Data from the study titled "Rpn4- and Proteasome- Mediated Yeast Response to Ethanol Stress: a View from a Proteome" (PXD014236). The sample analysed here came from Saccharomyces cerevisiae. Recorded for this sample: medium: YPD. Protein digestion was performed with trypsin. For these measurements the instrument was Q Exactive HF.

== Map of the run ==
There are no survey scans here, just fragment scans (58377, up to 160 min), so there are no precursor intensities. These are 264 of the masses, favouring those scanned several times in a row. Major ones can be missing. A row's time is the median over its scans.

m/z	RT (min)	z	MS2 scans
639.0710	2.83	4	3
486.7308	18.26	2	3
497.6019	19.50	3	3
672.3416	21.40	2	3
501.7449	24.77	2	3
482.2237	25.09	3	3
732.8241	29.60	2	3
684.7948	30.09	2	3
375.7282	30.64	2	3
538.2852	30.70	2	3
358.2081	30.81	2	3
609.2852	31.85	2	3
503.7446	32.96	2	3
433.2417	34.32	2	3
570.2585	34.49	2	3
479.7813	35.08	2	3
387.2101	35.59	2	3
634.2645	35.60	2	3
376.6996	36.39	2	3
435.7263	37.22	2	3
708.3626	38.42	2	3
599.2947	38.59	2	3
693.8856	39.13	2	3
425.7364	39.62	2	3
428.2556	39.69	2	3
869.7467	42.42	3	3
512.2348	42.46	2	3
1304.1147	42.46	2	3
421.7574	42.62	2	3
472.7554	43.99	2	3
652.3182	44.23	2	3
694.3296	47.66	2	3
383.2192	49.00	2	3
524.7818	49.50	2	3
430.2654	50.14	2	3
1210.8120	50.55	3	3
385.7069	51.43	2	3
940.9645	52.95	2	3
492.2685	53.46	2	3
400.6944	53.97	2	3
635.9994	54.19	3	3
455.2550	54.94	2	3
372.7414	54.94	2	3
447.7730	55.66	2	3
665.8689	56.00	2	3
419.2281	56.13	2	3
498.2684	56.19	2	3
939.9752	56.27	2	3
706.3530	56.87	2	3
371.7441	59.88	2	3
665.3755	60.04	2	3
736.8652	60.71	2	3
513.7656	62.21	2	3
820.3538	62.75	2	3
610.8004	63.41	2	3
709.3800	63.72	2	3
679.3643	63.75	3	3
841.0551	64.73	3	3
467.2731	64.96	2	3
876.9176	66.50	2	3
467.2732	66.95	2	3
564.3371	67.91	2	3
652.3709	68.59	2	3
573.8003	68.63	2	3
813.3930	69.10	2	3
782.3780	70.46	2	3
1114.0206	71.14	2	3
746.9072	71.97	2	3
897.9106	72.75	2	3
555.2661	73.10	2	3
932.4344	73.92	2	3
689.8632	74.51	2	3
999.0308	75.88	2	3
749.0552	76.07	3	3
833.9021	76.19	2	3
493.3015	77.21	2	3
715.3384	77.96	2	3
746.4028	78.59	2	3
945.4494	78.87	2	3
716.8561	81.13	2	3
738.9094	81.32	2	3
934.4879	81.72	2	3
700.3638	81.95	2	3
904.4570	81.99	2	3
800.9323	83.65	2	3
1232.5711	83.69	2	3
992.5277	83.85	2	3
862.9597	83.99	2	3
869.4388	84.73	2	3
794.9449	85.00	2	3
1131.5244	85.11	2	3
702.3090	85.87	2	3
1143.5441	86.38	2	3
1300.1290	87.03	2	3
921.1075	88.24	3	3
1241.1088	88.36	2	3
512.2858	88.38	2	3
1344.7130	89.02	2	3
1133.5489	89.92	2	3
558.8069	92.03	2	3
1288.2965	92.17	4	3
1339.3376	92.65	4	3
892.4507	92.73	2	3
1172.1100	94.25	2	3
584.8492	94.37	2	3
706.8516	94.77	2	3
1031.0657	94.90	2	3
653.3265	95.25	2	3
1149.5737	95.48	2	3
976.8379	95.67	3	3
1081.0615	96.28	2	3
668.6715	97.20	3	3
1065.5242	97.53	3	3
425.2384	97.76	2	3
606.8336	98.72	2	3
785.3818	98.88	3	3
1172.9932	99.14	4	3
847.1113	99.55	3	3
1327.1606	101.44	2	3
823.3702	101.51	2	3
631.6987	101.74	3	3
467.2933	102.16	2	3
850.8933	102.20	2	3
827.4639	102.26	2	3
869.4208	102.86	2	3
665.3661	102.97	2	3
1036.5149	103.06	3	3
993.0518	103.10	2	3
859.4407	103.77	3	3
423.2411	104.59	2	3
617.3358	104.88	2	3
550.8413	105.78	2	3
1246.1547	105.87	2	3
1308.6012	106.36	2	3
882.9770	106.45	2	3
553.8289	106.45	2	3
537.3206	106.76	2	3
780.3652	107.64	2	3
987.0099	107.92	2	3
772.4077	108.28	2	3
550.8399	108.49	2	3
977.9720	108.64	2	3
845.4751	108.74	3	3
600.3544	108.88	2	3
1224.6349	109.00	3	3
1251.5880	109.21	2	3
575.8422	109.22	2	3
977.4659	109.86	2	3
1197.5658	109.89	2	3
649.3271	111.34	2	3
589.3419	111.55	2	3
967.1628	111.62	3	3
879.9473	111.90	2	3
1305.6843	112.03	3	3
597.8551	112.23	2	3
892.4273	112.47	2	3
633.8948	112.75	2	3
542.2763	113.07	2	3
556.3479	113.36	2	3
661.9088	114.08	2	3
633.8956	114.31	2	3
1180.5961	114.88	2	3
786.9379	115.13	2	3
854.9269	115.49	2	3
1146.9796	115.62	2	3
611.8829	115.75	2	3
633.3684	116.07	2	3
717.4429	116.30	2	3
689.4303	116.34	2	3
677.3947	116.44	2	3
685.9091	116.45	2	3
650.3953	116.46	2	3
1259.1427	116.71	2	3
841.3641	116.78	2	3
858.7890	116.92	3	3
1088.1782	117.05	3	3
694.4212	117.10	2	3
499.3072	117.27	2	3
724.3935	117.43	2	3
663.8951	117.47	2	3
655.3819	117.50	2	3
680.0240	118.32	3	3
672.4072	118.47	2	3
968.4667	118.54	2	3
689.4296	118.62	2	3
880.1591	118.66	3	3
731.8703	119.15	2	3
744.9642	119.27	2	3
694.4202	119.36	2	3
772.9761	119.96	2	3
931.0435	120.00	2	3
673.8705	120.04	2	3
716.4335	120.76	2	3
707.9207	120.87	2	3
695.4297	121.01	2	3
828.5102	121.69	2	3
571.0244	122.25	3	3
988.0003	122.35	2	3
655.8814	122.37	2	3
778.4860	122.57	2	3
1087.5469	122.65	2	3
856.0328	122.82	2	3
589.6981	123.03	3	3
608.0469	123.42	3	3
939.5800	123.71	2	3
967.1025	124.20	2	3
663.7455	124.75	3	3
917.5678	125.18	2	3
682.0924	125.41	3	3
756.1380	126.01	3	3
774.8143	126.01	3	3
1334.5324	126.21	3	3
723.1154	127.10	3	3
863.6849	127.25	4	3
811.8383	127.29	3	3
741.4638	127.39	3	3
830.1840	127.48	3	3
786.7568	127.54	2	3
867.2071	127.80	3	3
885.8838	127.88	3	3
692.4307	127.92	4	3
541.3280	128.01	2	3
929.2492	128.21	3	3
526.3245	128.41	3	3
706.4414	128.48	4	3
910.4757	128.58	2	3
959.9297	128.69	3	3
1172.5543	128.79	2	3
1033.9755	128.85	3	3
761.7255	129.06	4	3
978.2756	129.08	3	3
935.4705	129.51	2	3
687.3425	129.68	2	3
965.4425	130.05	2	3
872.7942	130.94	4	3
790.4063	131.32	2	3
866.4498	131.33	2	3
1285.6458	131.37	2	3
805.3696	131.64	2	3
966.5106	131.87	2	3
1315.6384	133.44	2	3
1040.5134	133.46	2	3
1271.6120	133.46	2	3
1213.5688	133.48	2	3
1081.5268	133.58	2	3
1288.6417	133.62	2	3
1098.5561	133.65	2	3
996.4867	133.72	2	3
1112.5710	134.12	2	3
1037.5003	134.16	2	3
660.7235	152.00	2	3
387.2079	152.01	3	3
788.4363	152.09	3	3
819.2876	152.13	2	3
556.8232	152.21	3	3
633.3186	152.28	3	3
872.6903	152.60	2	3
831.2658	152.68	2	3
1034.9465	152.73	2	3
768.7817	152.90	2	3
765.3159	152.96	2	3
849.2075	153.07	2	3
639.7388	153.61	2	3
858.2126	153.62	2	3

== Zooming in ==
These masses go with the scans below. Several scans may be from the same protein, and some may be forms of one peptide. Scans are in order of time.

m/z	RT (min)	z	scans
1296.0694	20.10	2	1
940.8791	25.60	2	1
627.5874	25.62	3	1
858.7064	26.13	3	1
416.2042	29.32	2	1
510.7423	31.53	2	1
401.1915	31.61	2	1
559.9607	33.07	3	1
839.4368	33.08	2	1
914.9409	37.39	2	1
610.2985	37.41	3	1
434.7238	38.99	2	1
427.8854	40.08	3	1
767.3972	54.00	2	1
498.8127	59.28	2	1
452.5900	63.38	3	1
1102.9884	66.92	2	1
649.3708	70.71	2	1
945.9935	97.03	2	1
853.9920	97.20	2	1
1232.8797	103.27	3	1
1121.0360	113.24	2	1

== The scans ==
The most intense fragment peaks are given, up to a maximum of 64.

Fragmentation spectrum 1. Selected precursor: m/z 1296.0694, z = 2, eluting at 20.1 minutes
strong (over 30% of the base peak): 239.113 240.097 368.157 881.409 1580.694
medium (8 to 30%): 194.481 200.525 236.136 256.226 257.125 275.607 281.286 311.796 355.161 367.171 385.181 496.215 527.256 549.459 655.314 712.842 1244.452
Peak identities: 239.11 = b2-18 | 240.10 = b2-17 | 257.13 = b2 | 355.16 = internal QPE | 367.17 = b3-18 | 368.16 = b3-17 | 385.18 = b3 | 496.22 = b4-17 | 527.26 = y4 | 655.31 = y5 | 881.41 = y7
Putative IDs:
- QQQQQQDQPEQSEQPEQHQDK (90%)
From: 26S proteasome regulatory subunit RPN10 (RPN10, P38886)

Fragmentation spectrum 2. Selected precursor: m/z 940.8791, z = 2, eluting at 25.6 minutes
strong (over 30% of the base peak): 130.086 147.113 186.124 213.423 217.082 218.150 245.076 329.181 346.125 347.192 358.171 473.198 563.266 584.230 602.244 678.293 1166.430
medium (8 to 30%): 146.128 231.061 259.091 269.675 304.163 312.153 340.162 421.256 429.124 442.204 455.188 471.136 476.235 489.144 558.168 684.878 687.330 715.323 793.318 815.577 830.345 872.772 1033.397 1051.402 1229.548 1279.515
Peak identities: 130.09 = y1-17 | 147.11 = y1 | 186.12 = internal GK | 217.08 = internal SE | 218.15 = y2 | 231.06 = internal DD | 245.08 = internal DE | 259.09 = internal EE | 329.18 = y3-18 | 340.16 = b4-18 | 346.13 = internal SEE | 347.19 = y3 | 358.17 = b4 | 455.19 = b5-18 | 473.20 = b5 | 476.24 = y4 | 489.14 = internal DEED | 563.27 = y5 | 584.23 = b6-18 | 602.24 = b6 | 678.29 = y6 | 687.33 = a7 | 715.32 = b7 | 793.32 = y7 | 830.35 = b8 | 1033.40 = y9-18 | 1051.40 = y9 | 1166.43 = y10 | 1279.52 = y11
Putative IDs:
- GGKDDEIDEEDDSEEAK (99%)
From: ATP-dependent RNA helicase DRS1 (DRS1, P32892)

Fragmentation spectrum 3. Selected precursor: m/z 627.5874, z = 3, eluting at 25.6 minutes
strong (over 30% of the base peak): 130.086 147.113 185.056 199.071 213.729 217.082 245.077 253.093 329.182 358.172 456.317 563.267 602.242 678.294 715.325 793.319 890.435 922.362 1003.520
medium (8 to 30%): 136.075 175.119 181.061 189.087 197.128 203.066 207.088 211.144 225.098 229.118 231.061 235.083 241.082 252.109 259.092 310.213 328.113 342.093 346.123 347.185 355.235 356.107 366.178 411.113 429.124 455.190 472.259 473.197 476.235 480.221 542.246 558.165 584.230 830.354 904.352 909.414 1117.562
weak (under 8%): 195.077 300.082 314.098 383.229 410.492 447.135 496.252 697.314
Same neutral mass as scan 2, at another charge and at about the same time. Shared peaks include that scan's b6, b7, b8, y1, y4, y5, y6 and y7.
Peak identities: 130.09 = y1-17 | 147.11 = y1 | 328.11 = internal SEE-18 | 329.18 = y3-18 | 346.12 = internal SEE | 358.17 = b4 | 447.14 = internal EDDS | 455.19 = b5-18 | 473.20 = b5 | 476.24 = y4 | 563.27 = y5 | 584.23 = b6-18 | 602.24 = b6 | 678.29 = y6 | 697.31 = b7-18 | 715.33 = b7 | 793.32 = y7 | 830.35 = b8 | 904.35 = y8-18 | 922.36 = y8
Putative IDs:
- GGKDDEIDEEDDSEEAK (99%)
From: ATP-dependent RNA helicase DRS1 (DRS1, P32892)

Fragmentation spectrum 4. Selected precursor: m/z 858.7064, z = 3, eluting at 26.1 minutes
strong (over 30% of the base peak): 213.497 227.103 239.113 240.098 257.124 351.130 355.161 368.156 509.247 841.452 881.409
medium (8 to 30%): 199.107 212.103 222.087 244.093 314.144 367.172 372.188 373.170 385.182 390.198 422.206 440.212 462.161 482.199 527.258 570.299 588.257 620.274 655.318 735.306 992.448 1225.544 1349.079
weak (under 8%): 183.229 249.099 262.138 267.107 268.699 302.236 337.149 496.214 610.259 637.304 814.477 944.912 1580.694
Compared with scan 1, this peptide measures about 17.03 Da lighter. Recurring here: scan 1's y4, y5 and y7. Shifted by that mass: scan 1's b2 to 240.10, b3 to 368.16.
Peak identities: 199.11 = internal PE-28 | 212.10 = a2 | 222.09 = b2-18 | 227.10 = internal PE | 240.10 = b2 | 244.09 = internal QD | 257.12 = internal QQ | 262.14 = y2 | 337.15 = internal QPE-18 | 351.13 = b3-17 | 355.16 = internal QPE | 368.16 = b3 | 372.19 = y3-18 | 373.17 = y3-17 | 385.18 = internal QQQ | 390.20 = y3 | 496.21 = b4 | 509.25 = y4-18 | 527.26 = y4 | 620.27 = internal PEQHQ | 637.30 = y5-18 | 655.32 = y5 | 735.31 = b6-17 | 881.41 = y7 | 992.45 = y8-17 | 1225.54 = y10
Putative IDs:
- [Gln->pyro-Glu]-QQQQQQDQPEQSEQPEQHQDK (90%)
From: 26S proteasome regulatory subunit RPN10 (RPN10, P38886)

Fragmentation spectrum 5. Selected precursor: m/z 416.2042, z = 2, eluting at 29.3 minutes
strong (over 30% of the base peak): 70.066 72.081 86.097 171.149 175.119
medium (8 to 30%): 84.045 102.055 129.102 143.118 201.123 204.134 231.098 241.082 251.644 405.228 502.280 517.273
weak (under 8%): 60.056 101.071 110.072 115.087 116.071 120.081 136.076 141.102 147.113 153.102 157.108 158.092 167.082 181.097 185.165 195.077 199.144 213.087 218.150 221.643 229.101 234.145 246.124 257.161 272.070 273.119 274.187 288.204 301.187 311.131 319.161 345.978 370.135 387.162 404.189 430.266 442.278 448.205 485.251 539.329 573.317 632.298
Peak identities: 70.07 = immonium P | 72.08 = immonium V | 84.05 = immonium E-18 | 102.06 = a1 | 157.11 = y1-18 | 158.09 = y1-17 | 175.12 = y1 | 229.10 = internal PM | 231.10 = a2 | 241.08 = b2-18 | 251.64 = y4^2+ | 257.16 = y2-17 | 274.19 = y2 | 405.23 = y3 | 485.25 = y4-17 | 502.28 = y4 | 573.32 = y5
Putative IDs:
- EEAPMVR (99%)
From: Deoxyhypusine hydroxylase (LIA1, P47120)

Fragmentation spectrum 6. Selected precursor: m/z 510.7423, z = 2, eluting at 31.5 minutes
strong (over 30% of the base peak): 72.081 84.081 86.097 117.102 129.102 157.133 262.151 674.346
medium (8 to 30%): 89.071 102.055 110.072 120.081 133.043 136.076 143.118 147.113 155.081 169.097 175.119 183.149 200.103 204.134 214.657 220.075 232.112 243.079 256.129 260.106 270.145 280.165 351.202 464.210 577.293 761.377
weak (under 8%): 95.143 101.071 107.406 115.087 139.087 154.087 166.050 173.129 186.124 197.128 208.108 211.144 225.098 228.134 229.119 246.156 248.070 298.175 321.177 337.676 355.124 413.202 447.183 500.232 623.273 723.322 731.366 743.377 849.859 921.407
Peak identities: 72.08 = immonium V | 86.10 = immonium L/I | 133.04 = immonium C(cam) | 175.12 = y1 | 183.15 = internal PI-28 | 211.14 = internal PI | 220.08 = internal C[Carbamidomethyl]S-28 | 232.11 = a2 | 248.07 = internal C[Carbamidomethyl]S | 260.11 = b2 | 262.15 = y2 | 280.17 = internal SPI-18 | 298.18 = internal SPI | 337.68 = y6^2+ | 413.20 = internal PISD | 447.18 = y4-17 | 464.21 = y4 | 500.23 = internal PISDS | 577.29 = y5 | 674.35 = y6 | 761.38 = y7 | 921.41 = y8
Putative IDs:
- VC[Carbamidomethyl]SPISDSR (99%)
From: 26S proteasome regulatory subunit RPN10 (RPN10, P38886)

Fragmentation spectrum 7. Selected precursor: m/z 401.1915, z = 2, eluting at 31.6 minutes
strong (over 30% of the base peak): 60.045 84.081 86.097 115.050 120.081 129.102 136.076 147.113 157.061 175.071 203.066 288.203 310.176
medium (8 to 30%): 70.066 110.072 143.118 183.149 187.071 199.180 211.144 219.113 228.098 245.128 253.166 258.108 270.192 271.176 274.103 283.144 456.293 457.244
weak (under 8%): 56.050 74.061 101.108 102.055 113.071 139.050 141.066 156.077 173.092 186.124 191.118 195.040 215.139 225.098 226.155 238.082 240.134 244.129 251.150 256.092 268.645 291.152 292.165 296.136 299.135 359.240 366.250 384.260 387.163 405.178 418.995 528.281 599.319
Peak identities: 60.05 = a1 | 84.08 = immonium K-17 | 101.11 = immonium K | 120.08 = immonium F | 129.10 = y1-18 | 136.08 = immonium Y | 147.11 = y1 | 175.07 = a2 | 203.07 = b2 | 256.09 = b3-18 | 258.11 = internal DAA | 274.10 = b3 | 457.24 = y3 | 528.28 = y4 | 599.32 = y5
Putative IDs:
- SDAAYFK (65%)
- SDAAFYK (20%)
These differ by one swap of neighbours.
From: Topoisomerase 1-associated factor 1 (TOF1, P53840), if the peptide is right

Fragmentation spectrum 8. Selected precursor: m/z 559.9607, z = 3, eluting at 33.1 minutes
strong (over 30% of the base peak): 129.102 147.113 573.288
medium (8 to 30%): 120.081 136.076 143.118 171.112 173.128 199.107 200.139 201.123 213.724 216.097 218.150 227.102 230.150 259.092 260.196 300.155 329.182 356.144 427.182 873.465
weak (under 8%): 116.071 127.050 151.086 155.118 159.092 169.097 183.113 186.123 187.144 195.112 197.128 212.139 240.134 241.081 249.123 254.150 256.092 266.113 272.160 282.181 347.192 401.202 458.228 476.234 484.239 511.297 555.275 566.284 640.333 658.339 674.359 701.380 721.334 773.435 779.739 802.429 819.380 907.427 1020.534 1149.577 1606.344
Peak identities: 120.08 = immonium F | 129.10 = y1-18 | 147.11 = y1 | 200.14 = y2-18 | 201.12 = y2-17 | 212.14 = b2-18 | 218.15 = y2 | 230.15 = b2 | 254.15 = internal TVA-18 | 272.16 = internal TVA | 300.16 = internal VAE | 329.18 = y3-18 | 347.19 = y3 | 356.14 = internal PEE | 401.20 = internal TVAE | 427.18 = internal PEEA | 458.23 = y4-18 | 476.23 = y4 | 484.24 = internal KPEE | 555.28 = y5-18 | 566.28 = y10-18^2+ | 573.29 = y5 | 640.33 = b6-18 | 658.34 = b6 | 701.38 = y6 | 802.43 = y7 | 873.47 = y8 | 1020.53 = y9 | 1149.58 = y10
Putative IDs:
- KTVAEEFATKPEEAK (99%)
From: Deoxyhypusine hydroxylase (LIA1, P47120)

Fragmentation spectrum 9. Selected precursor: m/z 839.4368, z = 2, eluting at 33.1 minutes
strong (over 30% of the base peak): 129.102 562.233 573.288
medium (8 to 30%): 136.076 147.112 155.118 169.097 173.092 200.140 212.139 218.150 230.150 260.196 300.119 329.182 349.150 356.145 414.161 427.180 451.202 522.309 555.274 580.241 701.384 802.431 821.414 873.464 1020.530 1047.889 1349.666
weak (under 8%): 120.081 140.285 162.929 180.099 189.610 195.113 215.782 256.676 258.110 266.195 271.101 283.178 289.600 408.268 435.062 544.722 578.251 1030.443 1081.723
The same neutral mass as scan 8, in a different charge state and at about the same time. The peaks in common include scan 8's b2, y1, y2, y5, y6, y7, y8 and y9.
Peak identities: 120.08 = immonium F | 129.10 = y1-18 | 147.11 = y1 | 200.14 = y2-18 | 212.14 = b2-18 | 218.15 = y2 | 230.15 = b2 | 329.18 = y3-18 | 356.15 = internal PEE | 427.18 = internal PEEA | 555.27 = y5-18 | 573.29 = y5 | 701.38 = y6 | 802.43 = y7 | 873.46 = y8 | 1020.53 = y9 | 1349.67 = y12
Putative IDs:
- KTVAEEFATKPEEAK (99%)
From: Deoxyhypusine hydroxylase (LIA1, P47120)

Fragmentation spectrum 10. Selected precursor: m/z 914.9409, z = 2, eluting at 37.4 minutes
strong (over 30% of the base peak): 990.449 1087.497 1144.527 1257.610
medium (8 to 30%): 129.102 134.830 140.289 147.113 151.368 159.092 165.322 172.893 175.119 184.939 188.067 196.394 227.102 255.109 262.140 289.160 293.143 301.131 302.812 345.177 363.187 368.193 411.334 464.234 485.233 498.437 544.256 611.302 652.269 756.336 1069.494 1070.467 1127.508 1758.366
Peak identities: 159.09 = immonium W | 175.12 = y1 | 289.16 = y2 | 301.13 = b2 | 544.26 = y9^2+ | 756.34 = y6 | 990.45 = y8 | 1069.49 = y9-18 | 1070.47 = y9-17 | 1087.50 = y9 | 1127.51 = y10-17 | 1144.53 = y10 | 1257.61 = y11
Putative IDs:
- WNGTILGPPHSNHENR (99%)
From: Ubiquitin-conjugating enzyme variant MMS2 (MMS2, P53152)

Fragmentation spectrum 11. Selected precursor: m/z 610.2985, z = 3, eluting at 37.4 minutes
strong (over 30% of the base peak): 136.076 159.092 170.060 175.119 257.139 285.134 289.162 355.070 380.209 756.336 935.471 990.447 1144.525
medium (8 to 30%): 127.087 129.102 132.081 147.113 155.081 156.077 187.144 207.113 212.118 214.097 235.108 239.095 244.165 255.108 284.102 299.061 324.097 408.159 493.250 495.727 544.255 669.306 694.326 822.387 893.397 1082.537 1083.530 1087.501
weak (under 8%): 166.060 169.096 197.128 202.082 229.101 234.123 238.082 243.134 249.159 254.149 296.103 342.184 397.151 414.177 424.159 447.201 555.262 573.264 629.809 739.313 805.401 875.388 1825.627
The same neutral mass as scan 10, in a different charge state and at about the same time. Recurring here: that scan's y1, y2, y6, y8, y9, y9^2+ and y10.
Peak identities: 159.09 = immonium W | 175.12 = y1 | 284.10 = b2-17 | 289.16 = y2 | 447.20 = y7^2+ | 495.73 = y8^2+ | 544.26 = y9^2+ | 555.26 = y4 | 669.31 = y5 | 739.31 = y6-17 | 756.34 = y6 | 875.39 = y7-18 | 893.40 = y7 | 990.45 = y8 | 1087.50 = y9 | 1144.53 = y10
Putative IDs:
- WNGTILGPPHSNHENR (99%)
From: Ubiquitin-conjugating enzyme variant MMS2 (MMS2, P53152)

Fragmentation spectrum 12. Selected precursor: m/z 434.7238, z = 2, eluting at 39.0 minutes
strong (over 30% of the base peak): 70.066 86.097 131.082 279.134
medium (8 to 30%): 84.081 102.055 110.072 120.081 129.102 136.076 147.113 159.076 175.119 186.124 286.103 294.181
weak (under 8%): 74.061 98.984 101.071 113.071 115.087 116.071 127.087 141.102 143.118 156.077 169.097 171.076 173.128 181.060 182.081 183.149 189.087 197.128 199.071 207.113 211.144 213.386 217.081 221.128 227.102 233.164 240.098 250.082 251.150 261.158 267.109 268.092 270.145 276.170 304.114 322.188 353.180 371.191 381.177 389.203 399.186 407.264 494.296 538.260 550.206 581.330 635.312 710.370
Peak identities: 84.08 = immonium K-17 | 86.10 = immonium L/I | 102.06 = immonium E | 120.08 = immonium F | 129.10 = y1-18 | 131.08 = a2 | 147.11 = y1 | 159.08 = b2 | 276.17 = y2-18 | 286.10 = internal ESS-18 | 294.18 = y2 | 304.11 = internal ESS | 407.26 = y3 | 494.30 = y4 | 581.33 = y5 | 710.37 = y6
Putative IDs:
- SAESSLFK (99%)
From: Deoxyhypusine hydroxylase (LIA1, P47120)

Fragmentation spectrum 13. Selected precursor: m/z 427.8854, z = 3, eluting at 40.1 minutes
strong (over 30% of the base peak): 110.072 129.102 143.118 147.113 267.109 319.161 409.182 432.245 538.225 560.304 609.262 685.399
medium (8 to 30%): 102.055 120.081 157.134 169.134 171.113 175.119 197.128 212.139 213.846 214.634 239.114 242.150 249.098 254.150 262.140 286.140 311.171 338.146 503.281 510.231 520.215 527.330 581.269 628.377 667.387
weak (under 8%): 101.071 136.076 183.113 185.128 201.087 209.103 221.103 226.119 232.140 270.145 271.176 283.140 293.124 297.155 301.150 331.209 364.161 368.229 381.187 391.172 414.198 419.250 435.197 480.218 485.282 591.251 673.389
Peak identities: 102.06 = immonium E | 110.07 = immonium H | 129.10 = y1-18 | 143.12 = internal LG-28 | 147.11 = y1 | 157.13 = internal AL-28 | 171.11 = internal LG | 185.13 = internal AL | 201.09 = internal EA | 239.11 = a2 | 242.15 = internal ALG | 249.10 = b2-18 | 262.14 = y2 | 267.11 = b2 | 286.14 = internal LGD | 301.15 = y3-18 | 319.16 = y3 | 338.15 = b3 | 381.19 = a4 | 391.17 = b4-18 | 409.18 = b4 | 432.25 = y4 | 503.28 = y5 | 510.23 = a5 | 520.22 = b5-18 | 538.23 = b5 | 560.30 = y6 | 581.27 = a6 | 591.25 = b6-18 | 609.26 = b6 | 673.39 = y7
Putative IDs:
- HEAAEALGALGDK (99%)
From: Deoxyhypusine hydroxylase (LIA1, P47120)

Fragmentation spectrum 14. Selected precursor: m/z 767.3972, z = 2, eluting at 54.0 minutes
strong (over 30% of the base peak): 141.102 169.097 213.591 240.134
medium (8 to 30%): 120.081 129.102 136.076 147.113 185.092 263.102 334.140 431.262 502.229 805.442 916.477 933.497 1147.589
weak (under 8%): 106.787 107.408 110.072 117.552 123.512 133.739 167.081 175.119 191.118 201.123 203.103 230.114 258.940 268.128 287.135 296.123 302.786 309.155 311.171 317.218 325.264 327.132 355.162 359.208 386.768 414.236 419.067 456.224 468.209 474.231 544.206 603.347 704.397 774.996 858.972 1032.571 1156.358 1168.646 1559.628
Peak identities: 120.08 = immonium F | 129.10 = y1-18 | 141.10 = a2 | 147.11 = y1 | 169.10 = b2 | 185.09 = internal TT-18 | 203.10 = internal TT | 230.11 = internal QT | 240.13 = b3 | 263.10 = internal FD | 287.14 = internal TAN | 317.22 = y3 | 334.14 = internal AFD | 414.24 = y4-17 | 431.26 = y4 | 502.23 = b5 | 603.35 = y6 | 704.40 = y7 | 805.44 = y8 | 916.48 = y9-17 | 933.50 = y9 | 1032.57 = y10 | 1147.59 = y11
Putative IDs:
- PAAFDVQTTTANGIK (99%)
From: Non-selective voltage-gated ion channel 1 (POR1, P04840)

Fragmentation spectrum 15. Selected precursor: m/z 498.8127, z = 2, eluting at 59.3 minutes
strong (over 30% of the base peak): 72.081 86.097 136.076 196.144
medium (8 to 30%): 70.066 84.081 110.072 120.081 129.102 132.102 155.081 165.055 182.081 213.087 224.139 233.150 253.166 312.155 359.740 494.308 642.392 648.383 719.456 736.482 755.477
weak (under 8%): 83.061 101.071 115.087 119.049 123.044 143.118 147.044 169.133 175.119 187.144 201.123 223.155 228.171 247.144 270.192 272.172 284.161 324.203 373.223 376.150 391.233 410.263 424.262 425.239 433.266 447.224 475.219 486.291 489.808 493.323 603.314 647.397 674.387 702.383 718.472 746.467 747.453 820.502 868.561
Peak identities: 70.07 = immonium P | 72.08 = immonium V | 86.10 = immonium L/I | 101.07 = a1 | 132.10 = y1 | 155.08 = internal PG | 201.12 = internal VT | 224.14 = b2-18 | 233.15 = y2 | 270.19 = internal LR | 324.20 = b6-18^2+ | 424.26 = b8-18^2+ | 433.27 = b8^2+ | 486.29 = y5 | 489.81 = parent-18^2+ | 493.32 = b4-18 | 494.31 = b4-17 | 642.39 = y6 | 647.40 = b6-18 | 648.38 = b6-17 | 746.47 = b7-18 | 747.45 = b7-17 | 755.48 = y7 | 868.56 = y8
Putative IDs:
- QLLRPGVTL (99%)
From: Non-selective voltage-gated ion channel 1 (POR1, P04840)

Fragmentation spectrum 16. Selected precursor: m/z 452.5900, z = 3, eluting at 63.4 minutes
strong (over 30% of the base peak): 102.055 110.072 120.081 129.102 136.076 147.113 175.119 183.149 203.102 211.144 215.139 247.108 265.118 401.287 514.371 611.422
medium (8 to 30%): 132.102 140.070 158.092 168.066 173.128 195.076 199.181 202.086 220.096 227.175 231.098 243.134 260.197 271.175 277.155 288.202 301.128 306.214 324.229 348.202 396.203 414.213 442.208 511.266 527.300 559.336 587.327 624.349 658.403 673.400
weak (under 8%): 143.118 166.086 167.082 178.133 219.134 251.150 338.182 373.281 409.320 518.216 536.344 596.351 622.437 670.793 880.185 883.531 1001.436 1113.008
Peak identities: 102.06 = immonium E | 110.07 = immonium H | 129.10 = y1-18 | 136.08 = immonium Y | 147.11 = y1 | 215.14 = a2 | 243.13 = b2 | 260.20 = y2 | 373.28 = y3 | 536.34 = y4 | 673.40 = y5 | 883.53 = y7
Putative IDs:
- LETEPLHYLIK (99%)
From: SED5-binding protein 2 (SFB2, P53953)

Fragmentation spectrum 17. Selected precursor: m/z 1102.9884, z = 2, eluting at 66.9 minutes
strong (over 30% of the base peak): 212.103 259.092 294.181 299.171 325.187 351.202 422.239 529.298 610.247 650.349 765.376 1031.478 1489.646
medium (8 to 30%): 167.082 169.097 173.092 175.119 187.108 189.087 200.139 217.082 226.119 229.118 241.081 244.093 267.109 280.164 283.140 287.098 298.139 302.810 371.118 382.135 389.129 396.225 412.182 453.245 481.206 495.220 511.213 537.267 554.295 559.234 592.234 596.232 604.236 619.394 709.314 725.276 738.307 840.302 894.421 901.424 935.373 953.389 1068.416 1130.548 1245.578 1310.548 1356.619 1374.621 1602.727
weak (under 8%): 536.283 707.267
Peak identities: 169.10 = b2-18 | 187.11 = b2 | 244.09 = internal DAG | 287.10 = internal GDN | 294.18 = y2 | 298.14 = b3-18 | 351.20 = y3 | 382.14 = internal HED | 389.13 = internal SEGD | 422.24 = y4 | 481.21 = internal EDVH | 495.22 = internal HEDL | 537.27 = y5 | 650.35 = y6 | 765.38 = y7 | 894.42 = y8 | 1031.48 = y9 | 1130.55 = y10 | 1245.58 = y11 | 1310.55 = b12 | 1356.62 = y12-18 | 1374.62 = y12 | 1489.65 = y13 | 1602.73 = y14
Putative IDs:
- VSEGDNLDEDVHEDLDAGFK via the M+1 peak (99%)
From: ATP-dependent RNA helicase DRS1 (DRS1, P32892)

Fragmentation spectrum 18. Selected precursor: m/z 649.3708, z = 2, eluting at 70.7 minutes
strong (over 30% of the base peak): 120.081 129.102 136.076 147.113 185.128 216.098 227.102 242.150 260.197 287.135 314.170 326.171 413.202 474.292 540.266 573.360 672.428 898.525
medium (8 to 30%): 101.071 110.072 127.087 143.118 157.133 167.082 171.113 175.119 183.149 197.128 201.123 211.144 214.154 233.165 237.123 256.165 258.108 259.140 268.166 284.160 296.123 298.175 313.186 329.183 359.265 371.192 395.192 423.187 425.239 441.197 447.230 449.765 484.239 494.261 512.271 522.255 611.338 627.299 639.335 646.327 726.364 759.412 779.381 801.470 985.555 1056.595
Peak identities: 101.07 = a2 | 129.10 = y1-18 | 147.11 = y1 | 214.15 = a3 | 242.15 = b3 | 256.17 = internal AIA | 260.20 = y2 | 313.19 = b4 | 314.17 = internal VVD | 326.17 = internal PEV | 359.27 = y3 | 413.20 = internal SPEV | 425.24 = internal PEVV | 449.77 = y8^2+ | 474.29 = y4 | 540.27 = internal PEVVD | 573.36 = y5 | 639.34 = internal PEVVDV | 672.43 = y6 | 801.47 = y7 | 898.53 = y8 | 985.56 = y9 | 1056.60 = y10
Putative IDs:
- GAIASPEVVDVLK (99%)
From: Deoxyhypusine hydroxylase (LIA1, P47120)

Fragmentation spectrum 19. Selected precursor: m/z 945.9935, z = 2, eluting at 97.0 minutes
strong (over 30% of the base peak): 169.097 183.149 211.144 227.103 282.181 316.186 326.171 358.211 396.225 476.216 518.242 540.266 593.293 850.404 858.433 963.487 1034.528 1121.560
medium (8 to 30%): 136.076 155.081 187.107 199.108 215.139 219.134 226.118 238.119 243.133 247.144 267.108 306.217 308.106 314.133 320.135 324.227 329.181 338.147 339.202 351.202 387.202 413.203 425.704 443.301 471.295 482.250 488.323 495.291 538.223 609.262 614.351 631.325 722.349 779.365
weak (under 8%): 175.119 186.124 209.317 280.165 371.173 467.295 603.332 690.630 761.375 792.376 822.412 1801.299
Peak identities: 267.11 = b2 | 314.13 = internal SPE | 320.14 = b3-18 | 326.17 = internal PEV | 338.15 = b3 | 413.20 = internal SPEV | 425.70 = b9^2+ | 482.25 = b10^2+ | 538.22 = b5 | 540.27 = internal PEVVD | 609.26 = b6 | 722.35 = b7 | 779.37 = b8 | 822.41 = a9 | 850.40 = b9 | 963.49 = b10 | 1034.53 = b11 | 1121.56 = b12
Putative IDs:
- HEAAEALGAIASPEVVDVL (99%)
From: Deoxyhypusine hydroxylase (LIA1, P47120)

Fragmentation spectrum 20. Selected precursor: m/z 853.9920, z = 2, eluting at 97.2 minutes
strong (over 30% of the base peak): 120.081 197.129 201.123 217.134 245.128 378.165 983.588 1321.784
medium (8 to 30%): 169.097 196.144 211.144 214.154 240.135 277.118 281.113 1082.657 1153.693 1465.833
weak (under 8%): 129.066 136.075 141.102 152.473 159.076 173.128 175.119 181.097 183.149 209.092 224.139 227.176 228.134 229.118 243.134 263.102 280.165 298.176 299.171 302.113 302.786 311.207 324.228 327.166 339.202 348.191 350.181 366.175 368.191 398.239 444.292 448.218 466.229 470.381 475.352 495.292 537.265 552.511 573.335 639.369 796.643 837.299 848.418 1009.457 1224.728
Peak identities: 175.12 = y1 | 214.15 = a2 | 224.14 = b2-18 | 240.14 = internal PAA | 280.17 = internal PSL-18 | 298.18 = internal PSL | 299.17 = b3 | 327.17 = internal SPAA | 339.20 = internal PAAV | 368.19 = b4-18 | 444.29 = y4 | 466.23 = b5-17 | 537.27 = b6-17 | 573.34 = y5 | 639.37 = internal PSLIEV | 983.59 = y9 | 1082.66 = y10 | 1153.69 = y11 | 1224.73 = y12 | 1321.78 = y13 | 1465.83 = y15
Putative IDs:
- QIGSPAAVPSLIEVLGR (99%)
From: Deoxyhypusine hydroxylase (LIA1, P47120)

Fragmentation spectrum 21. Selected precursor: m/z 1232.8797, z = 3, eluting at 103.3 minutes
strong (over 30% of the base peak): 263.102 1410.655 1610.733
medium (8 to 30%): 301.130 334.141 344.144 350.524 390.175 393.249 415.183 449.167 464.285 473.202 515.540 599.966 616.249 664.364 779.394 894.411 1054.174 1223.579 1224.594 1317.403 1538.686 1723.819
Peak identities: 263.10 = b2 | 301.13 = internal WN | 344.14 = internal DLD | 390.18 = internal NFQ | 393.25 = y3 | 415.18 = internal DLDA | 464.29 = y4 | 473.20 = b4-18 | 664.36 = y6 | 779.39 = y7 | 894.41 = y8 | 1223.58 = y11 | 1538.69 = y14
Putative IDs:
- FDLDADDTTSNFQGWNFLAEGESNKDDAEAFVK (90%)
From: ATP-dependent RNA helicase DRS1 (DRS1, P32892)

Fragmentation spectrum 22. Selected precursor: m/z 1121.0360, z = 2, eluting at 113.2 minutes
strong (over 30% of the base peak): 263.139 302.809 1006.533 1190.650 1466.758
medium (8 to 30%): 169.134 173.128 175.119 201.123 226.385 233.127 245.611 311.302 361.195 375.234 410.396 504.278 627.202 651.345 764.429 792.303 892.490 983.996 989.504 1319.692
Peak identities: 173.13 = a2 | 175.12 = y1 | 201.12 = b2 | 375.23 = y3 | 504.28 = y4 | 651.35 = y5 | 764.43 = y6 | 892.49 = y7 | 989.50 = y8-17 | 1006.53 = y8 | 1190.65 = y10 | 1319.69 = y11 | 1466.76 = y12
Putative IDs:
- SLSGADDEFEAINQIFETVR (99%)
From: TRAPP-associated protein TCA17 (TCA17, P32613)

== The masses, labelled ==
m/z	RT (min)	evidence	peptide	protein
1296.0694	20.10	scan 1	QQQQQQDQPEQSEQPEQHQDK	RPN10
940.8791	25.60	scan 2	GGKDDEIDEEDDSEEAK	DRS1
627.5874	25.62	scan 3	GGKDDEIDEEDDSEEAK	DRS1
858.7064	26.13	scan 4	[Gln->pyro-Glu]-QQQQQQDQPEQSEQPEQHQDK	RPN10
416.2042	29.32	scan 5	EEAPMVR	LIA1
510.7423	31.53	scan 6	VC[Carbamidomethyl]SPISDSR	RPN10
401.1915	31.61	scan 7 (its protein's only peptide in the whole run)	SDAAYFK (uncertain)	TOF1, if the peptide is right (rests on one peptide)
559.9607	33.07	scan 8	KTVAEEFATKPEEAK	LIA1
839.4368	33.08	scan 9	KTVAEEFATKPEEAK	LIA1
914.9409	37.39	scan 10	WNGTILGPPHSNHENR	MMS2
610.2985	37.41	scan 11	WNGTILGPPHSNHENR	MMS2
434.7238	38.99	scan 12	SAESSLFK	LIA1
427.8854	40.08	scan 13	HEAAEALGALGDK	LIA1
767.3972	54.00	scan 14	PAAFDVQTTTANGIK	POR1
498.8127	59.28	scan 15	QLLRPGVTL	POR1
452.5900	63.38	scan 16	LETEPLHYLIK	SFB2
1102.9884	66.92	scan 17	VSEGDNLDEDVHEDLDAGFK via the M+1 peak	DRS1
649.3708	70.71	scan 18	GAIASPEVVDVLK	LIA1
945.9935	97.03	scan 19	HEAAEALGAIASPEVVDVL	LIA1
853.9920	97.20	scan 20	QIGSPAAVPSLIEVLGR	LIA1
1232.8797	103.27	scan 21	FDLDADDTTSNFQGWNFLAEGESNKDDAEAFVK	DRS1
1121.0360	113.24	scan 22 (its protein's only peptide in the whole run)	SLSGADDEFEAINQIFETVR	TCA17 (rests on one peptide)

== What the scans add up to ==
- Scans 1, 4 and 6: 2 peptides of 26S proteasome regulatory subunit RPN10 (RPN10, P38886). These scans cover residues 114-122 and 248-268 of its 268 residues.
- Scans 2, 3, 17 and 21: 3 peptides of ATP-dependent RNA helicase DRS1 (DRS1, P32892). These scans cover residues 53-105 and 196-212 of its 752 residues.
- Scans 5, 8, 9, 12, 13, 18, 19 and 20: 7 peptides of Deoxyhypusine hydroxylase (LIA1, P47120). These scans cover residues 45-59, 112-124, 229-236, 245-261 and 263-289 of its 325 residues.
- Scans 14 and 15: 2 peptides of Non-selective voltage-gated ion channel 1 (POR1, P04840). These scans cover residues 26-40 and 249-257 of its 283 residues.